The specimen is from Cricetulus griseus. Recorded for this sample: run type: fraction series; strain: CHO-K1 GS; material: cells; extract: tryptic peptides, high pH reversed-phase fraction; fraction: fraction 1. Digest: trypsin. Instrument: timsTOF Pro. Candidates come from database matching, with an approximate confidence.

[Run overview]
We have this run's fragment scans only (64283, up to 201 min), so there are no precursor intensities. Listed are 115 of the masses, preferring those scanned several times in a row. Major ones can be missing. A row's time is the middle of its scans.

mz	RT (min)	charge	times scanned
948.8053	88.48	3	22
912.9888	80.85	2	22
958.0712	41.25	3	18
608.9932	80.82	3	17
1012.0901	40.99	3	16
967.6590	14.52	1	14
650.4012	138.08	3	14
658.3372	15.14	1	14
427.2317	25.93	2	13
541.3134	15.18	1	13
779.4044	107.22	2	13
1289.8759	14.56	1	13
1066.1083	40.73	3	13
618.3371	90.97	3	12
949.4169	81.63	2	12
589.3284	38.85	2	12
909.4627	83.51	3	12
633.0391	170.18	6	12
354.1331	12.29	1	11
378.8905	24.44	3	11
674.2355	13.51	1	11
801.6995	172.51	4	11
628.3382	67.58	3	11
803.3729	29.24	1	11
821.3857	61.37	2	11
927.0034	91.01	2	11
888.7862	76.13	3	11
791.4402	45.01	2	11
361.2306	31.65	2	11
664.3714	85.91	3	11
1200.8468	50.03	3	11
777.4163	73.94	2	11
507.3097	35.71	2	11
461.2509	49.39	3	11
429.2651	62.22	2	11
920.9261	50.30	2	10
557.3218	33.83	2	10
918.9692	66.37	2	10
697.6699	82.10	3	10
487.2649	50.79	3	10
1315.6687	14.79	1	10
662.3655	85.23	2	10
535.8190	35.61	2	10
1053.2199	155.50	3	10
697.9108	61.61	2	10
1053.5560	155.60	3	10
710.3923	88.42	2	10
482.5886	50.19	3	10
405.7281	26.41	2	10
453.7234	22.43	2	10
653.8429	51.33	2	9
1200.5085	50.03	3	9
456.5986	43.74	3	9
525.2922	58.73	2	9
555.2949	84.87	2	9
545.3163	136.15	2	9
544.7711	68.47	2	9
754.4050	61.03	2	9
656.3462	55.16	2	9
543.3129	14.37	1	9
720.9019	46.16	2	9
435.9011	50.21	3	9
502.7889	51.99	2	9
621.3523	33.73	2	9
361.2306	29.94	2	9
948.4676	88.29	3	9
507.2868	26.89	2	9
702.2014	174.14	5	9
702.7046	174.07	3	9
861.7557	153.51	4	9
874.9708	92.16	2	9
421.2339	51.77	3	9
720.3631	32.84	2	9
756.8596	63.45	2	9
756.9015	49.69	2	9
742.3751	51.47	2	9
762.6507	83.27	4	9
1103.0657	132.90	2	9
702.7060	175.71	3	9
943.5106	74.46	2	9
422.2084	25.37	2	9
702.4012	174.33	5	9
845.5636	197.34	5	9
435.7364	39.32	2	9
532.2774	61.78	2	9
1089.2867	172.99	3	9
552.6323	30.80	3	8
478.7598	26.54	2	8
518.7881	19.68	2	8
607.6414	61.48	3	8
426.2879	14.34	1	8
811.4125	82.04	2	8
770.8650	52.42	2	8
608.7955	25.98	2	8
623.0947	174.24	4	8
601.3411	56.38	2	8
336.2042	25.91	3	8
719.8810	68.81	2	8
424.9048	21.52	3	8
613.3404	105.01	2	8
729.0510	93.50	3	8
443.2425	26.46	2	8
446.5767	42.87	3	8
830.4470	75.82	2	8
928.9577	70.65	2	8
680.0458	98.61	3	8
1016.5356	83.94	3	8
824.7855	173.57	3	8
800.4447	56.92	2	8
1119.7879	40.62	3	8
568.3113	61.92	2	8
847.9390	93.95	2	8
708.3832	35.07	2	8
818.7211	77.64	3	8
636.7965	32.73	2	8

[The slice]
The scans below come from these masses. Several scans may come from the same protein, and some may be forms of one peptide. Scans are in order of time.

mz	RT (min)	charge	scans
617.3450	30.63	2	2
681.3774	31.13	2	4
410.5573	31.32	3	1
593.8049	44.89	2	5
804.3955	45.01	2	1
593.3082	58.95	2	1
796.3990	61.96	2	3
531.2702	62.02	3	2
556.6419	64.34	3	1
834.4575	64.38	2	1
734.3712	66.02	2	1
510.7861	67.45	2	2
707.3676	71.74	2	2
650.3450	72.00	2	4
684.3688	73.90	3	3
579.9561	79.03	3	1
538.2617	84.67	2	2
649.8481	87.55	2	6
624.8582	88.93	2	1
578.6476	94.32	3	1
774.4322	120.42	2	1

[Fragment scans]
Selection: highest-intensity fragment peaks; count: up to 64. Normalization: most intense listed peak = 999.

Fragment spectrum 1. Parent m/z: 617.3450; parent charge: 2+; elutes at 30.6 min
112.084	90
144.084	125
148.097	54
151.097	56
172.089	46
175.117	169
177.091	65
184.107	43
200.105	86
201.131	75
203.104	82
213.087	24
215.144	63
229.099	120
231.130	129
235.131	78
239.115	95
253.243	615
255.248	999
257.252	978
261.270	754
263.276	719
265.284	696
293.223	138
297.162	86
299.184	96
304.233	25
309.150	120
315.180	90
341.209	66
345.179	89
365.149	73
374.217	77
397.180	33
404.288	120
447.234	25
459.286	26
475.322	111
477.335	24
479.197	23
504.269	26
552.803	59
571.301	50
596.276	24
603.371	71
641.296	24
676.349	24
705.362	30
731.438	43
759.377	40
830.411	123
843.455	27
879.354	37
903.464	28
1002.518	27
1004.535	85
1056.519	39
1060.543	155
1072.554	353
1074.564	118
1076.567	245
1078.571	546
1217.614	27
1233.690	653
Potential peptides: {"[+304.2071]-VAQQEAQR": "moderate, 75%", "none of these": "very weak, 25%"}
Ion assignments:
- p, 1233.690
- y1, 175.117
- y7, 830.411
- b1, 404.288
- b2, 475.322
- y3, 374.217
- b3, 603.371
- b4, 731.438
- y6, 759.377
- b5-NH3, 843.455

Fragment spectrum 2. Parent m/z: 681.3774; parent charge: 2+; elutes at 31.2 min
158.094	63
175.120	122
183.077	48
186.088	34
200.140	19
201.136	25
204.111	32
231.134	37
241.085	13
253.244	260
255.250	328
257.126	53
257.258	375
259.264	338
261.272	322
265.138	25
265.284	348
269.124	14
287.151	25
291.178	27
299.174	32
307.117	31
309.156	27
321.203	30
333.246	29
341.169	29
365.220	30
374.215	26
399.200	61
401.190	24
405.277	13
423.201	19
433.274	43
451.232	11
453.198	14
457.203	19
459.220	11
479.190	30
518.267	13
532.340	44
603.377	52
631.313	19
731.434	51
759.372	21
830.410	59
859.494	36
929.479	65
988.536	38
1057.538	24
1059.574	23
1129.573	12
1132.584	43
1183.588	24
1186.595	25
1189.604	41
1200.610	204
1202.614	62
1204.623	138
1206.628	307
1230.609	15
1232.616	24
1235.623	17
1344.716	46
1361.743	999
Potential peptides: {"[+304.2071]-QVAQQEAQR": "strong, 90%"}
Ion assignments:
- p, 1361.743
- y1, 175.120
- y8, 929.479
- y1-NH3, 158.094
- y7, 830.410
- b3, 603.377
- b4, 731.434
- b2, 532.340
- b1, 433.274
- b6, 988.536
- b5, 859.494
- y3, 374.215
- b7, 1059.574
- y6, 759.372
- y5, 631.313
- a1, 405.277

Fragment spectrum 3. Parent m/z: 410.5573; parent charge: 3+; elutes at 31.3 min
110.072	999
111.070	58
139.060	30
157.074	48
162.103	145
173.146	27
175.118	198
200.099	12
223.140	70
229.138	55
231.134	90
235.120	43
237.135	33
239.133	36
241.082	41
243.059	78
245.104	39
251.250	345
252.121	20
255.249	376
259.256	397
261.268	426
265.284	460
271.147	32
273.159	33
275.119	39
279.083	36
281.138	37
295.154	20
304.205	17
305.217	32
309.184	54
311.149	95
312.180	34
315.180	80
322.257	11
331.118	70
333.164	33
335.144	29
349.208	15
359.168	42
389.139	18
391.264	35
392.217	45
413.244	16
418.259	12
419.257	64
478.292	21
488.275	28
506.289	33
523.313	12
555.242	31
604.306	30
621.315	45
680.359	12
Potential peptides: {"[+304.2071]-NSDSLPHR": "strong, 95%"}
Ion assignments:
- Imm-H, 110.072
- y1, 175.118
- b1, 419.257
- b3, 621.315
- a1, 391.264
- y2, 312.180
- b2, 506.289
- b2-H2O, 488.275
- a2, 478.292
- y2-NH3, 295.154

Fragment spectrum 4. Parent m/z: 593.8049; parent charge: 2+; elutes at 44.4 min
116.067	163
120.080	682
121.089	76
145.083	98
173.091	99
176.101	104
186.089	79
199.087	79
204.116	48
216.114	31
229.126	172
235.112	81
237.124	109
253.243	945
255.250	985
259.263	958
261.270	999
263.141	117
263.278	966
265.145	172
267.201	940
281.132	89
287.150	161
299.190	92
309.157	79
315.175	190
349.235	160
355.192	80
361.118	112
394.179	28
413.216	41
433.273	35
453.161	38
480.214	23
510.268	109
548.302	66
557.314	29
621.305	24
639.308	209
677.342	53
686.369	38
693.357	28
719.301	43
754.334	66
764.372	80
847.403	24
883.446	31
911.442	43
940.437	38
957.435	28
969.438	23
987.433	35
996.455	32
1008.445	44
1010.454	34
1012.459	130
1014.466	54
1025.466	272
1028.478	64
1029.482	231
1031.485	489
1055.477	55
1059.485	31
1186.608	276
Potential peptides: {"[+304.2071]-QDESFTR": "moderate, 70%", "none of these": "very weak, 30%"}
Ion assignments:
- Imm-F, 120.080
- p, 1186.608
- y5, 639.308
- y4, 510.268
- b4, 764.372
- y6, 754.334
- b2, 548.302
- b3, 677.342
- b5, 911.442
- b1, 433.273
- a5, 883.446
- y5-H2O, 621.305

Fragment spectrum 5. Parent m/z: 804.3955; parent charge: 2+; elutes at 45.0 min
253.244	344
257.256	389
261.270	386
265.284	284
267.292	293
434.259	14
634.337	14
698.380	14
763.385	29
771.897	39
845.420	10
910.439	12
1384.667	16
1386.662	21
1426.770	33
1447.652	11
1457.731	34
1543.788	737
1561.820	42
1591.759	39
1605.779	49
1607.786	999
Potential peptides: {"[+304.2071]-EAEEM[+15.9949]C[+57.0215]SK[+304.2071]": "strong, 90%"}
Ion assignments:
- p, 1607.786
- b4, 763.385
- y3, 698.380
- b1, 434.259
- b3, 634.337
- y4, 845.420

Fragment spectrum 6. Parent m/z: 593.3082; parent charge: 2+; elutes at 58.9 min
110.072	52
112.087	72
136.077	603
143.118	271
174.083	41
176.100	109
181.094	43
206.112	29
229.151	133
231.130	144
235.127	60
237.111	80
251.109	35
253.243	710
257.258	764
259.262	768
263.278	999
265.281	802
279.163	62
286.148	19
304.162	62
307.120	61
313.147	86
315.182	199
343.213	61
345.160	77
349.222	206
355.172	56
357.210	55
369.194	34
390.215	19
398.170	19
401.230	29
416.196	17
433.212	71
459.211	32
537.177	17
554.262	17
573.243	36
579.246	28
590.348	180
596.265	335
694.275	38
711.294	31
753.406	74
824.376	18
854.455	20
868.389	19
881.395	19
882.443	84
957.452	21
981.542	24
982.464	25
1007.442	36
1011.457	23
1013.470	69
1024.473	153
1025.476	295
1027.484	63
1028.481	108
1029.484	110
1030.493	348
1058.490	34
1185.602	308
Potential peptides: {"[+304.2071]-GLDYEER": "moderate, 80%", "none of these": "very weak, 20%"}
Ion assignments:
- Imm-Y, 136.077
- y4, 596.265
- p, 1185.602
- b3, 590.348
- b5, 882.443
- b4, 753.406
- Imm-R-NH3, 112.087
- y3, 433.212
- y2, 304.162
- y5-NH3, 694.275
- y5, 711.294
- y4-NH3, 579.246
- a5, 854.455
- y2-H2O, 286.148
- y6, 824.376

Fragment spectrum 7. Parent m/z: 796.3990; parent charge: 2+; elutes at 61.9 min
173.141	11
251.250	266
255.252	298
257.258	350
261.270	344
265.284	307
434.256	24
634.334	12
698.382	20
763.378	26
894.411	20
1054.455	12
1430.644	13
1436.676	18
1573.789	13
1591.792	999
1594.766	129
Relative to scan 5, the neutral mass is about 15.99 Da lighter. Shared peaks include that scan's b1, b3, b4 and y3.
Potential peptides: {"[+304.2071]-EAEEMC[+57.0215]SK[+304.2071]": "strong, 90%"}
Ion assignments:
- p, 1591.792
- b4, 763.378
- b1, 434.256
- b5, 894.411
- y3, 698.382
- b6, 1054.455
- b3, 634.334

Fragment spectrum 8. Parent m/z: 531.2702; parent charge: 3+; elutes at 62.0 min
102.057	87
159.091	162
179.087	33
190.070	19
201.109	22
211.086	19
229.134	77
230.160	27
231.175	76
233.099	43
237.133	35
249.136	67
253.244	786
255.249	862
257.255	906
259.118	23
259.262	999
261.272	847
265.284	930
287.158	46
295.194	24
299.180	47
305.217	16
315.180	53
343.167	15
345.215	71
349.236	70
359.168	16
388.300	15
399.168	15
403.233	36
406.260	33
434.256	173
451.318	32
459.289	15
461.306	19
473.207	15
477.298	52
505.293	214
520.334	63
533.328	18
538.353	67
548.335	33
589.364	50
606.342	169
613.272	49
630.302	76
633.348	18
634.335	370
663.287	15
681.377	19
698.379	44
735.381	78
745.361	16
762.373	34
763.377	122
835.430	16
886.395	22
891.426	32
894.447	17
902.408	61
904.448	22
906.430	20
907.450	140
Same neutral mass as scan 7, in a different charge state and at about the same time. The peaks in common include that scan's b1, b3, b4 and y3.
Potential peptides: {"[+304.2071]-EAEEMC[+57.0215]SK[+304.2071]": "very strong, 99%"}
Ion assignments:
- b3, 634.335
- b2, 505.293
- b1, 434.256
- a3, 606.342
- b4, 763.377
- a4, 735.381
- y2, 538.353
- a2, 477.298
- y3, 698.379
- a1, 406.260
- y1, 451.318
- b4-H2O, 745.361

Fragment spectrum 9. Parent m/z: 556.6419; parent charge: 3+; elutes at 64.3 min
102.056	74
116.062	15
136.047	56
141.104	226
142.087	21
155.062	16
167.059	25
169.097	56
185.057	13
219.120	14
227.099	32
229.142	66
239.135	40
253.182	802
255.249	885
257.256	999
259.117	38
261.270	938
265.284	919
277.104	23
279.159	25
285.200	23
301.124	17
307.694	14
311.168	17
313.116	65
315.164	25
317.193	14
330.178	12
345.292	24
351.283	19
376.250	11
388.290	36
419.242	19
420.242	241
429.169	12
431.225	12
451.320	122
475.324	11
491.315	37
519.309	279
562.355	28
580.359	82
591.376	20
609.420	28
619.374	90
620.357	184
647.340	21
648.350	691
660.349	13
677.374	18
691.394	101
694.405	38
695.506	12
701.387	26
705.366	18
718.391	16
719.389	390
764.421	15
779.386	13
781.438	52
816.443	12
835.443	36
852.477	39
Potential peptides: {"[+304.2071]-DVEAPASNEK[+304.2071]": "very strong, 99%"}
Ion assignments:
- b3, 648.350
- b4, 719.389
- b2, 519.309
- b1, 420.242
- a3, 620.357
- y1, 451.320
- a4, 691.394
- y2, 580.359
- Imm-E, 102.056
- y4, 781.438
- y5, 852.477
- y3, 694.405
- a2, 491.315
- y5-NH3, 835.443
- y2-H2O, 562.355
- y3-NH3, 677.374
- b5, 816.443

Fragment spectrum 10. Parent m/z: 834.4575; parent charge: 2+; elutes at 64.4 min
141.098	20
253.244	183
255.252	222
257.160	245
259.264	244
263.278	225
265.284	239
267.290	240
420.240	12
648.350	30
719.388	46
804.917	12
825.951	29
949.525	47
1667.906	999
The same neutral mass as scan 9, in a different charge state and at about the same time. Recurring here: scan 9's b1, b3 and b4.
Potential peptides: {"[+304.2071]-DVEAPASNEK[+304.2071]": "strong, 90%"}
Ion assignments:
- p, 1667.906
- y6, 949.525
- b4, 719.388
- b3, 648.350
- p-NH3 2+, 825.951
- b1, 420.240

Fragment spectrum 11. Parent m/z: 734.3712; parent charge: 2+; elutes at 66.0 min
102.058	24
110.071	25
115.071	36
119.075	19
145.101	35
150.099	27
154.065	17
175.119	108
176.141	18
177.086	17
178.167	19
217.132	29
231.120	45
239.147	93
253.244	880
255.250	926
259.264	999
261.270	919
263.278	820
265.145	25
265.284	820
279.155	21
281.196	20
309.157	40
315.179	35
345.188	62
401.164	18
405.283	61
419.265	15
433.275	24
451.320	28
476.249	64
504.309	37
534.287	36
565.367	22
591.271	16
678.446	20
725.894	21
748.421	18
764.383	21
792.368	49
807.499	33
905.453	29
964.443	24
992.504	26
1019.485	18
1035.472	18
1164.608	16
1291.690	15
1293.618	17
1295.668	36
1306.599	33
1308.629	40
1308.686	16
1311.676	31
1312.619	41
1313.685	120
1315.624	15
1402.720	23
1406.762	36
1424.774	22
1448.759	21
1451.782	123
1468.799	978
Potential peptides: {"[+304.2071]-QAPFEDTAER": "strong, 90%"}
Ion assignments:
- y1, 175.119
- y4, 476.249
- a1, 405.283
- b2, 504.309
- b6, 992.504
- y8, 964.443
- b1, 433.275
- b4, 748.421
- y9, 1035.472
- b9, 1293.618
- y5, 591.271
- b8, 1164.608

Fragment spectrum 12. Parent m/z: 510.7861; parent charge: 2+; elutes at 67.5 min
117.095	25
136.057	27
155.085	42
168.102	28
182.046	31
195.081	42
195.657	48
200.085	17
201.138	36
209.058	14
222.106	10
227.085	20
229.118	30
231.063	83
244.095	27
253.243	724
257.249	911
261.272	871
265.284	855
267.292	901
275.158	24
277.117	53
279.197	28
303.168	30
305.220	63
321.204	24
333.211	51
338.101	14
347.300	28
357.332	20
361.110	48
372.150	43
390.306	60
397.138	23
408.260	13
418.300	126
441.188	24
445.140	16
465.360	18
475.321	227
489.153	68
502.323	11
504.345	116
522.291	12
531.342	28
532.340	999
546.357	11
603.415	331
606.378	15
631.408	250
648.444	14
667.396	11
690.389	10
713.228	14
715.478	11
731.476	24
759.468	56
Potential peptides: {"[+304.2071]-IGGVQQD": "strong, 90%"}
Ion assignments:
- b3, 532.340
- a4, 603.415
- b4, 631.408
- b2, 475.321
- b1, 418.300
- a3, 504.345
- a1, 390.306
- b5, 759.468
- y3-H2O, 372.150
- y2-H2O, 244.095
- a5, 731.476

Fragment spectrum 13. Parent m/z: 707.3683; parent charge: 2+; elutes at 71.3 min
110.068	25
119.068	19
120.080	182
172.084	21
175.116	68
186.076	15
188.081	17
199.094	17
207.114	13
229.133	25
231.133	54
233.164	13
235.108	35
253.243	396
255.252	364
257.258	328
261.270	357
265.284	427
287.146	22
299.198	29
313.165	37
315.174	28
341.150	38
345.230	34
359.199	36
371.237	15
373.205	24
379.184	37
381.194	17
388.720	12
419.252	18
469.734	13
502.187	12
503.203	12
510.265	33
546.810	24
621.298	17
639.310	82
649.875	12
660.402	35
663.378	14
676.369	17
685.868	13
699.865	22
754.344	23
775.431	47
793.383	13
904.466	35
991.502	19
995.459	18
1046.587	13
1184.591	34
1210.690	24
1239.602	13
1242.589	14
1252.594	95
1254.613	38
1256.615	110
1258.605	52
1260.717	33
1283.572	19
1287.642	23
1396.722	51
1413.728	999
Potential peptides: {"[+304.2071]-NLQDESFTR": "moderate, 80%", "none of these": "very weak, 20%"}
Ion assignments:
- p, 1413.728
- Imm-F, 120.080
- y5, 639.310
- y1, 175.116
- b4, 775.431
- b3, 660.402
- b5, 904.466
- y4, 510.265
- y6, 754.344
- b6, 991.502
- b1, 419.252
- y5-H2O, 621.298
- b8, 1239.602

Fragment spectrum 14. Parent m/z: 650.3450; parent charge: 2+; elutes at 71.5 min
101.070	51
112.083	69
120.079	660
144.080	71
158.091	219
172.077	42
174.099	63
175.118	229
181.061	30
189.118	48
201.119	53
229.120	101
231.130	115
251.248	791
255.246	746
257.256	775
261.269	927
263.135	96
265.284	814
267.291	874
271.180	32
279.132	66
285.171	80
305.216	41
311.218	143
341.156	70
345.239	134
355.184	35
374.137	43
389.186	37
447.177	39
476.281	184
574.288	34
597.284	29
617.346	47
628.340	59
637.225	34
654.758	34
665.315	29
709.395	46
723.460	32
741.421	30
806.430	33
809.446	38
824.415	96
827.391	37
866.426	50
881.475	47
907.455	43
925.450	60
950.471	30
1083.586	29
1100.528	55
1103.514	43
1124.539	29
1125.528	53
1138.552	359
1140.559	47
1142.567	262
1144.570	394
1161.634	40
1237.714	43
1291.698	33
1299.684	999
Potential peptides: {"[+304.2071]-EFQDTSLR": "strong, 95%"}
Ion assignments:
- p, 1299.684
- Imm-F, 120.079
- y1, 175.118
- y1-NH3, 158.091
- y4, 476.281
- b4, 824.415
- b5, 925.450
- Imm-Q, 101.070
- y7, 866.426
- b3, 709.395
- b5-H2O, 907.455
- y5-NH3, 574.288
- y2-NH3, 271.180

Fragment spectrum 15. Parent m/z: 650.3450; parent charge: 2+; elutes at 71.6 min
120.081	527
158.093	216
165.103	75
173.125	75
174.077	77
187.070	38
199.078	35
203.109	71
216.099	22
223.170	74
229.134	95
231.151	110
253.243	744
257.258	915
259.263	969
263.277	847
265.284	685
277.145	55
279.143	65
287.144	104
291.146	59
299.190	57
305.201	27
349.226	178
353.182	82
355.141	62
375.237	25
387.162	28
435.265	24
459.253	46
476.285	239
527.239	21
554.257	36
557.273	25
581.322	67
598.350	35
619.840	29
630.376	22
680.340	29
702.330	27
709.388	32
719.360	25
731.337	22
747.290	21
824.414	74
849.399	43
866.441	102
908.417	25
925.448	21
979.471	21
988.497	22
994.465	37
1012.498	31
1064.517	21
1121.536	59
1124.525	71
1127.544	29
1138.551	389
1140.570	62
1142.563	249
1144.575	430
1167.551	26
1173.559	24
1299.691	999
The same precursor as scan 14 and at about the same time. Shared peaks include that scan's b3, b4, y4 and y7.
Potential peptides: {"[+304.2071]-EFQDTSLR": "very strong, 99%"}
Ion assignments:
- p, 1299.691
- Imm-F, 120.081
- y4, 476.285
- y1-NH3, 158.093
- y7, 866.441
- b4, 824.414
- b3, 709.388
- b6, 1012.498
- y3, 375.237

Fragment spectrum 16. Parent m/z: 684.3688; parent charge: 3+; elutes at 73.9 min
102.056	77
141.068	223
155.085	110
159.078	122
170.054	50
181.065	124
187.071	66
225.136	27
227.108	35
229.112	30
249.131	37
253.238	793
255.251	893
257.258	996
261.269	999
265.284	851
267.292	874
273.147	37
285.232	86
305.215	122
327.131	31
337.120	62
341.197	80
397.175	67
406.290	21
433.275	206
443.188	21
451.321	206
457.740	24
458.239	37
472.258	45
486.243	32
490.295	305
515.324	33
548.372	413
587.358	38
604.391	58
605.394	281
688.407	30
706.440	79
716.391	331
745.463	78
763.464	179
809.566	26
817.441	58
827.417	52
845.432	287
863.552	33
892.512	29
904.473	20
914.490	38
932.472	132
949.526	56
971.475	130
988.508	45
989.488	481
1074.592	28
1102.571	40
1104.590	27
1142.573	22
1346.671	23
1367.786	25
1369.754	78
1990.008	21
Potential peptides: {"[+304.2071]-QGPEESGLGEGTGPK[+304.2071]": "very strong, 99%"}
Ion assignments:
- b7, 989.488
- y2, 548.372
- b4, 716.391
- b2, 490.295
- b5, 845.432
- y3, 605.394
- b1, 433.275
- y1, 451.321
- y5, 763.464
- b6, 932.472
- b7-H2O, 971.475
- whole tag, 305.215
- y4, 706.440
- Imm-E, 102.056
- a5, 817.441
- y7, 949.526
- b5-H2O, 827.417
- b8, 1102.571
- y6, 892.512
- b9-NH3, 1142.573
- a6, 904.473

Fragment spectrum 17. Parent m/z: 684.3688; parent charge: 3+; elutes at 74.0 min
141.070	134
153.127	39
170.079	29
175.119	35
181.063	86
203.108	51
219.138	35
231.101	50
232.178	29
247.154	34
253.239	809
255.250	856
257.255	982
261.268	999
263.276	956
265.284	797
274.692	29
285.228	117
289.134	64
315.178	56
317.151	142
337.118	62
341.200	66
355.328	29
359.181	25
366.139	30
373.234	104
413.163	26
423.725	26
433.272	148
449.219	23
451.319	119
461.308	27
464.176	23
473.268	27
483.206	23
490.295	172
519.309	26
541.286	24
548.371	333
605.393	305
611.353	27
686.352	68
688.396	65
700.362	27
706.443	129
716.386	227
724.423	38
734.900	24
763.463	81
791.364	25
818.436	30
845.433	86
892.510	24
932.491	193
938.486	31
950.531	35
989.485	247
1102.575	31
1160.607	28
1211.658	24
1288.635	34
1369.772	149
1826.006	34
Same precursor as scan 16 and at about the same time. Shared peaks include scan 16's b7, b8, y1, y2, y3, y4, y5 and y6.
Potential peptides: {"[+304.2071]-QGPEESGLGEGTGPK[+304.2071]": "very strong, 99%"}
Ion assignments:
- y2, 548.371
- y3, 605.393
- b7, 989.485
- b4, 716.386
- y7-NH3, 932.491
- b2, 490.295
- b1, 433.272
- y4, 706.443
- y1, 451.319
- y5-H2O 2+, 373.234
- b5, 845.433
- y5, 763.463
- a4, 688.396
- b10, 1288.635
- b8, 1102.575
- y2 2+, 274.692
- b2-NH3, 473.268
- y6, 892.510

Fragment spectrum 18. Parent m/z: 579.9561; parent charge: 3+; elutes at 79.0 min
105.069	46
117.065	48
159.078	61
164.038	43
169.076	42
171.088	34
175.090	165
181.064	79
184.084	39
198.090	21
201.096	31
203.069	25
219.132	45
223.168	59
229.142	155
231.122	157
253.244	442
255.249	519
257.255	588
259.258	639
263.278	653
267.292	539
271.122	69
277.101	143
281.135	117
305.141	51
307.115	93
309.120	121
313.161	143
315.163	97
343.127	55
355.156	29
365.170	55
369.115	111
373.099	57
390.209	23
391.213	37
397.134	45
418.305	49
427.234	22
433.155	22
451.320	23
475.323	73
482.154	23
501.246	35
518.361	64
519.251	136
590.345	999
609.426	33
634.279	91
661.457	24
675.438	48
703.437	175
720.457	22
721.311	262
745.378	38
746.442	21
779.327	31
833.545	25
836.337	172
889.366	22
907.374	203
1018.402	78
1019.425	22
Potential peptides: {"[+304.2071]-LGDLQADSDESQR": "very strong, 99%"}
Ion assignments:
- b3, 590.345
- y6, 721.311
- y8, 907.374
- b4, 703.437
- y7, 836.337
- y4, 519.251
- y5, 634.279
- y9-NH3, 1018.402
- b2, 475.323
- a4, 675.438
- y4-H2O, 501.246
- y3, 390.209
- y8-H2O, 889.366

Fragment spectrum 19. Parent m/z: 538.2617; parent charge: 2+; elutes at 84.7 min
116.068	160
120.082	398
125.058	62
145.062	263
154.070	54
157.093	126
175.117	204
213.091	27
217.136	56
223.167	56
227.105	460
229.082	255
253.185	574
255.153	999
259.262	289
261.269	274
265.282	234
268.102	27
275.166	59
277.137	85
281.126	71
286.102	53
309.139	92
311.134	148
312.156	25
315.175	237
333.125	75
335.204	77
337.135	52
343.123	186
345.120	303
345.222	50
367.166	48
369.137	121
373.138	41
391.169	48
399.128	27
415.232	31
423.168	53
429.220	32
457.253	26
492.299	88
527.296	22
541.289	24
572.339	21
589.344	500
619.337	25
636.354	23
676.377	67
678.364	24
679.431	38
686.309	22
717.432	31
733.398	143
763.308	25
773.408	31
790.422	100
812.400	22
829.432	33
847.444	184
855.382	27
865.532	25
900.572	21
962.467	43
Potential peptides: {"[+42.0106]-ADGGGSPFLGR": "very strong, 99%"}
Ion assignments:
- y5, 589.344
- Imm-F, 120.082
- b2, 229.082
- y1, 175.117
- b4, 343.123
- y9, 847.444
- y7, 733.398
- y8, 790.422
- y4, 492.299
- y6, 676.377
- b3, 286.102
- y3, 345.222
- y10, 962.467
- y9-H2O, 829.432
- internal PFLG, 415.232
- y8-NH3, 773.408

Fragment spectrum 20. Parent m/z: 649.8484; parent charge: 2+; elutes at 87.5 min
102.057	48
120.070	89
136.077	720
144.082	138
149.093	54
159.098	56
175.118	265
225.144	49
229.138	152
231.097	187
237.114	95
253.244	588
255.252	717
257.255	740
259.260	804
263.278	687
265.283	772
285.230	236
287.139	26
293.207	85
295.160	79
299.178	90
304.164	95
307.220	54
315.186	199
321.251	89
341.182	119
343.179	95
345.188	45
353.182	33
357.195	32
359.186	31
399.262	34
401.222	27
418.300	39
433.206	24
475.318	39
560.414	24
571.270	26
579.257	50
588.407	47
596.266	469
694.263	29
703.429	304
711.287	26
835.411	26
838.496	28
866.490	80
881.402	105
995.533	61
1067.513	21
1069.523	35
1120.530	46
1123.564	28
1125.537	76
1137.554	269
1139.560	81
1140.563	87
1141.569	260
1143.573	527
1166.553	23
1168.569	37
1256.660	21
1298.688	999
Potential peptides: {"[+304.2071]-LGLDYEER": "very strong, 99%"}
Ion assignments:
- p, 1298.688
- Imm-Y, 136.077
- y4, 596.266
- b4, 703.429
- y1, 175.118
- y7, 881.402
- y2, 304.164
- b5, 866.490
- b6, 995.533
- b3, 588.407
- b1, 418.300
- b2, 475.318
- y5-NH3, 694.263
- a5, 838.496
- y5, 711.287
- y2-NH3, 287.139
- y3, 433.206
- a3, 560.414

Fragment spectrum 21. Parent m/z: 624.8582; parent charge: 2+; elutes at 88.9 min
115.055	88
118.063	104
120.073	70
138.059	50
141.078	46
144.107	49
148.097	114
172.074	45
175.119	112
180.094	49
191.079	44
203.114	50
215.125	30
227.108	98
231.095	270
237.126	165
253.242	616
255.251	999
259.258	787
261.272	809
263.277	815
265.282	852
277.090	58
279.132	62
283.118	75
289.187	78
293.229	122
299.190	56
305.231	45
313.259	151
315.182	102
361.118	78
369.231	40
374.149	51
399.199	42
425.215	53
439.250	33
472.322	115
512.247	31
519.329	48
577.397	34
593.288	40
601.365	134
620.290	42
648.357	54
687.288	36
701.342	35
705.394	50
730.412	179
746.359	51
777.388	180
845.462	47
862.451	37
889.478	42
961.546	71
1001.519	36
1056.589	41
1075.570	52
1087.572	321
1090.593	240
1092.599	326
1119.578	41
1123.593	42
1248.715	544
Potential peptides: {"[+304.2071]-VDEEIALR": "weak, 50%", "none of these": "weak, 50%"}
Ion assignments:
- p, 1248.715
- b4, 777.388
- y6, 730.412
- y5, 601.365
- y4, 472.322
- y1, 175.119
- b3, 648.357
- b7-H2O, 1056.589

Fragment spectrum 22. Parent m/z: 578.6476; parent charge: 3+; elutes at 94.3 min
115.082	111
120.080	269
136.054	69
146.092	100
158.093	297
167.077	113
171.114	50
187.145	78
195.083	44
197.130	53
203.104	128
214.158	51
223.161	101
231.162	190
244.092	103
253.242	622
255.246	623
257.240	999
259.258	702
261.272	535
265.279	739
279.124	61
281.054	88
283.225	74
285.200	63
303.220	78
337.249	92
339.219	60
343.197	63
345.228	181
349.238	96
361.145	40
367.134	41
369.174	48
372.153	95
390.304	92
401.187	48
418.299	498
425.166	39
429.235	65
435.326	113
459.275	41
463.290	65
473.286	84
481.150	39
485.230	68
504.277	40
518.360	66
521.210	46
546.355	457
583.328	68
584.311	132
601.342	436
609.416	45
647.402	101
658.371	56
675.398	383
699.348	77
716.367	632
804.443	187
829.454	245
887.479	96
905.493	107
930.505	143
Potential peptides: {"[+304.2071]-LQEETLDQQLGR": "very strong, 99%"}
Ion assignments:
- y6, 716.367
- b1, 418.299
- b2, 546.355
- y5, 601.342
- b3, 675.398
- y1-NH3, 158.093
- y7, 829.454
- b4, 804.443
- y3, 345.228
- y8, 930.505
- y5-NH3, 584.311
- b5, 905.493
- a3, 647.402
- b5-H2O, 887.479
- internal DQQ, 372.153
- a1, 390.304
- y4, 473.286
- y6-NH3, 699.348
- a2, 518.360
- b3-NH3, 658.371

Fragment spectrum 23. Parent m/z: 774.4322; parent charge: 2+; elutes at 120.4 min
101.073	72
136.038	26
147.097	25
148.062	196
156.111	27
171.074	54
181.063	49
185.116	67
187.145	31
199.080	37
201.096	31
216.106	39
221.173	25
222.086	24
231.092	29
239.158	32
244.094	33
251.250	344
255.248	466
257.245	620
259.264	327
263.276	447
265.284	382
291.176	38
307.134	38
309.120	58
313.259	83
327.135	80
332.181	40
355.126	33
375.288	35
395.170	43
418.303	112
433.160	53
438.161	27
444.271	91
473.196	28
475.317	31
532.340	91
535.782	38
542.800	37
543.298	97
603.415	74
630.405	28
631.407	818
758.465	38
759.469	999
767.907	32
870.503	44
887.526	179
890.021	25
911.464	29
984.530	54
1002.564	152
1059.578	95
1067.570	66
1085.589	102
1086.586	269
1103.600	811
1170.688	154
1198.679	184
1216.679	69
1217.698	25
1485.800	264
Compared with scan 12, the neutral mass is about 527.29 Da heavier. The peaks in common include scan 12's b1, b2, b3, b4 and b5.
Potential peptides: {"[+304.2071]-IGGVQQDTILAE": "very strong, 99%"}
Ion assignments:
- b5, 759.469
- b4, 631.407
- b8, 1103.600
- b8-NH3, 1086.586
- y1, 148.062
- b9-H2O, 1198.679
- b6, 887.526
- b7, 1002.564
- b1, 418.303
- b8-H2O, 1085.589
- b3, 532.340
- a4, 603.415
- b9, 1216.679
- b7-H2O, 984.530
- b6-NH3, 870.503
- y3, 332.181
- internal QD, 244.094
- b2, 475.317
- internal QQDT, 473.196

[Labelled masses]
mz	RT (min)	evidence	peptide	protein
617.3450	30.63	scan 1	[+304.2071]-VAQQEAQR (uncertain)	Phb2, if the peptide is right
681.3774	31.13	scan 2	[+304.2071]-QVAQQEAQR	Phb2
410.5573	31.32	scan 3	[+304.2071]-NSDSLPHR	Naa15
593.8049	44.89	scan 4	[+304.2071]-QDESFTR (uncertain)	Phb2, if the peptide is right
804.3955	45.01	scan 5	[+304.2071]-EAEEM[+15.9949]C[+57.0215]SK[+304.2071]	Naa15
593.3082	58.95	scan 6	[+304.2071]-GLDYEER (uncertain)	Phb2, if the peptide is right
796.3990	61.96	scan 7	[+304.2071]-EAEEMC[+57.0215]SK[+304.2071]	Naa15
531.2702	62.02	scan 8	[+304.2071]-EAEEMC[+57.0215]SK[+304.2071]	Naa15
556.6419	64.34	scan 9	[+304.2071]-DVEAPASNEK[+304.2071]	NPC1
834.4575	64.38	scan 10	[+304.2071]-DVEAPASNEK[+304.2071]	NPC1
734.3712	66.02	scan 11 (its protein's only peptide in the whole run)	[+304.2071]-QAPFEDTAER	Kif20a (rests on one peptide)
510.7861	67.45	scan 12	[+304.2071]-IGGVQQD	Phb2
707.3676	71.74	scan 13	[+304.2071]-NLQDESFTR (uncertain)	Phb2, if the peptide is right
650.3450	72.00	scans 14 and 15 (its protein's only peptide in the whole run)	[+304.2071]-EFQDTSLR	TBC1 domain family member 1 (A0A8C2LNG2) (rests on one peptide)
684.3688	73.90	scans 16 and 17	[+304.2071]-QGPEESGLGEGTGPK[+304.2071]	Myo18a
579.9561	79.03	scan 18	[+304.2071]-LGDLQADSDESQR	Myo18a
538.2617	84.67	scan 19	[+42.0106]-ADGGGSPFLGR	PDZ and LIM domain protein 2 (G3GUY3)
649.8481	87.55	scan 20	[+304.2071]-LGLDYEER	Phb2
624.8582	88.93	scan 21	[+304.2071]-VDEEIALR (uncertain)	a variant or close relative of PDZ and LIM domain protein 2 (G3GUY3), if the peptide is right
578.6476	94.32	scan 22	[+304.2071]-LQEETLDQQLGR	NPC1
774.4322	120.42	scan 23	[+304.2071]-IGGVQQDTILAE	Phb2

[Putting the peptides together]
- Scans 2, 12, 20 and 23: 4 peptides of Prohibitin (Phb2, A0A8C2QFN4). These scans cover residues 55-66, 124-131 and 201-209 of its 298 residues. Scans 1, 4, 6 and 13 may belong here too.
- Scans 3, 5, 7 and 8: 2 peptides of N-alpha-acetyltransferase 15, NatA auxiliary subunit isoform X2 (Naa15, A0A8C2MAB8). These scans cover residues 460-467 and 757-764 of its 865 residues.
- Scans 9, 10 and 22: 2 peptides of NPC intracellular cholesterol transporter 1 precursor (NPC1, Q9JLG3). These scans cover residues 162-171 and 715-726 of its 1277 residues.
- Scans 16, 17 and 18: 2 peptides of Unconventional myosin-XVIIIa (Myo18a, A0A9J7H4R5). These scans cover residues 779-793 and 1459-1471 of its 2488 residues.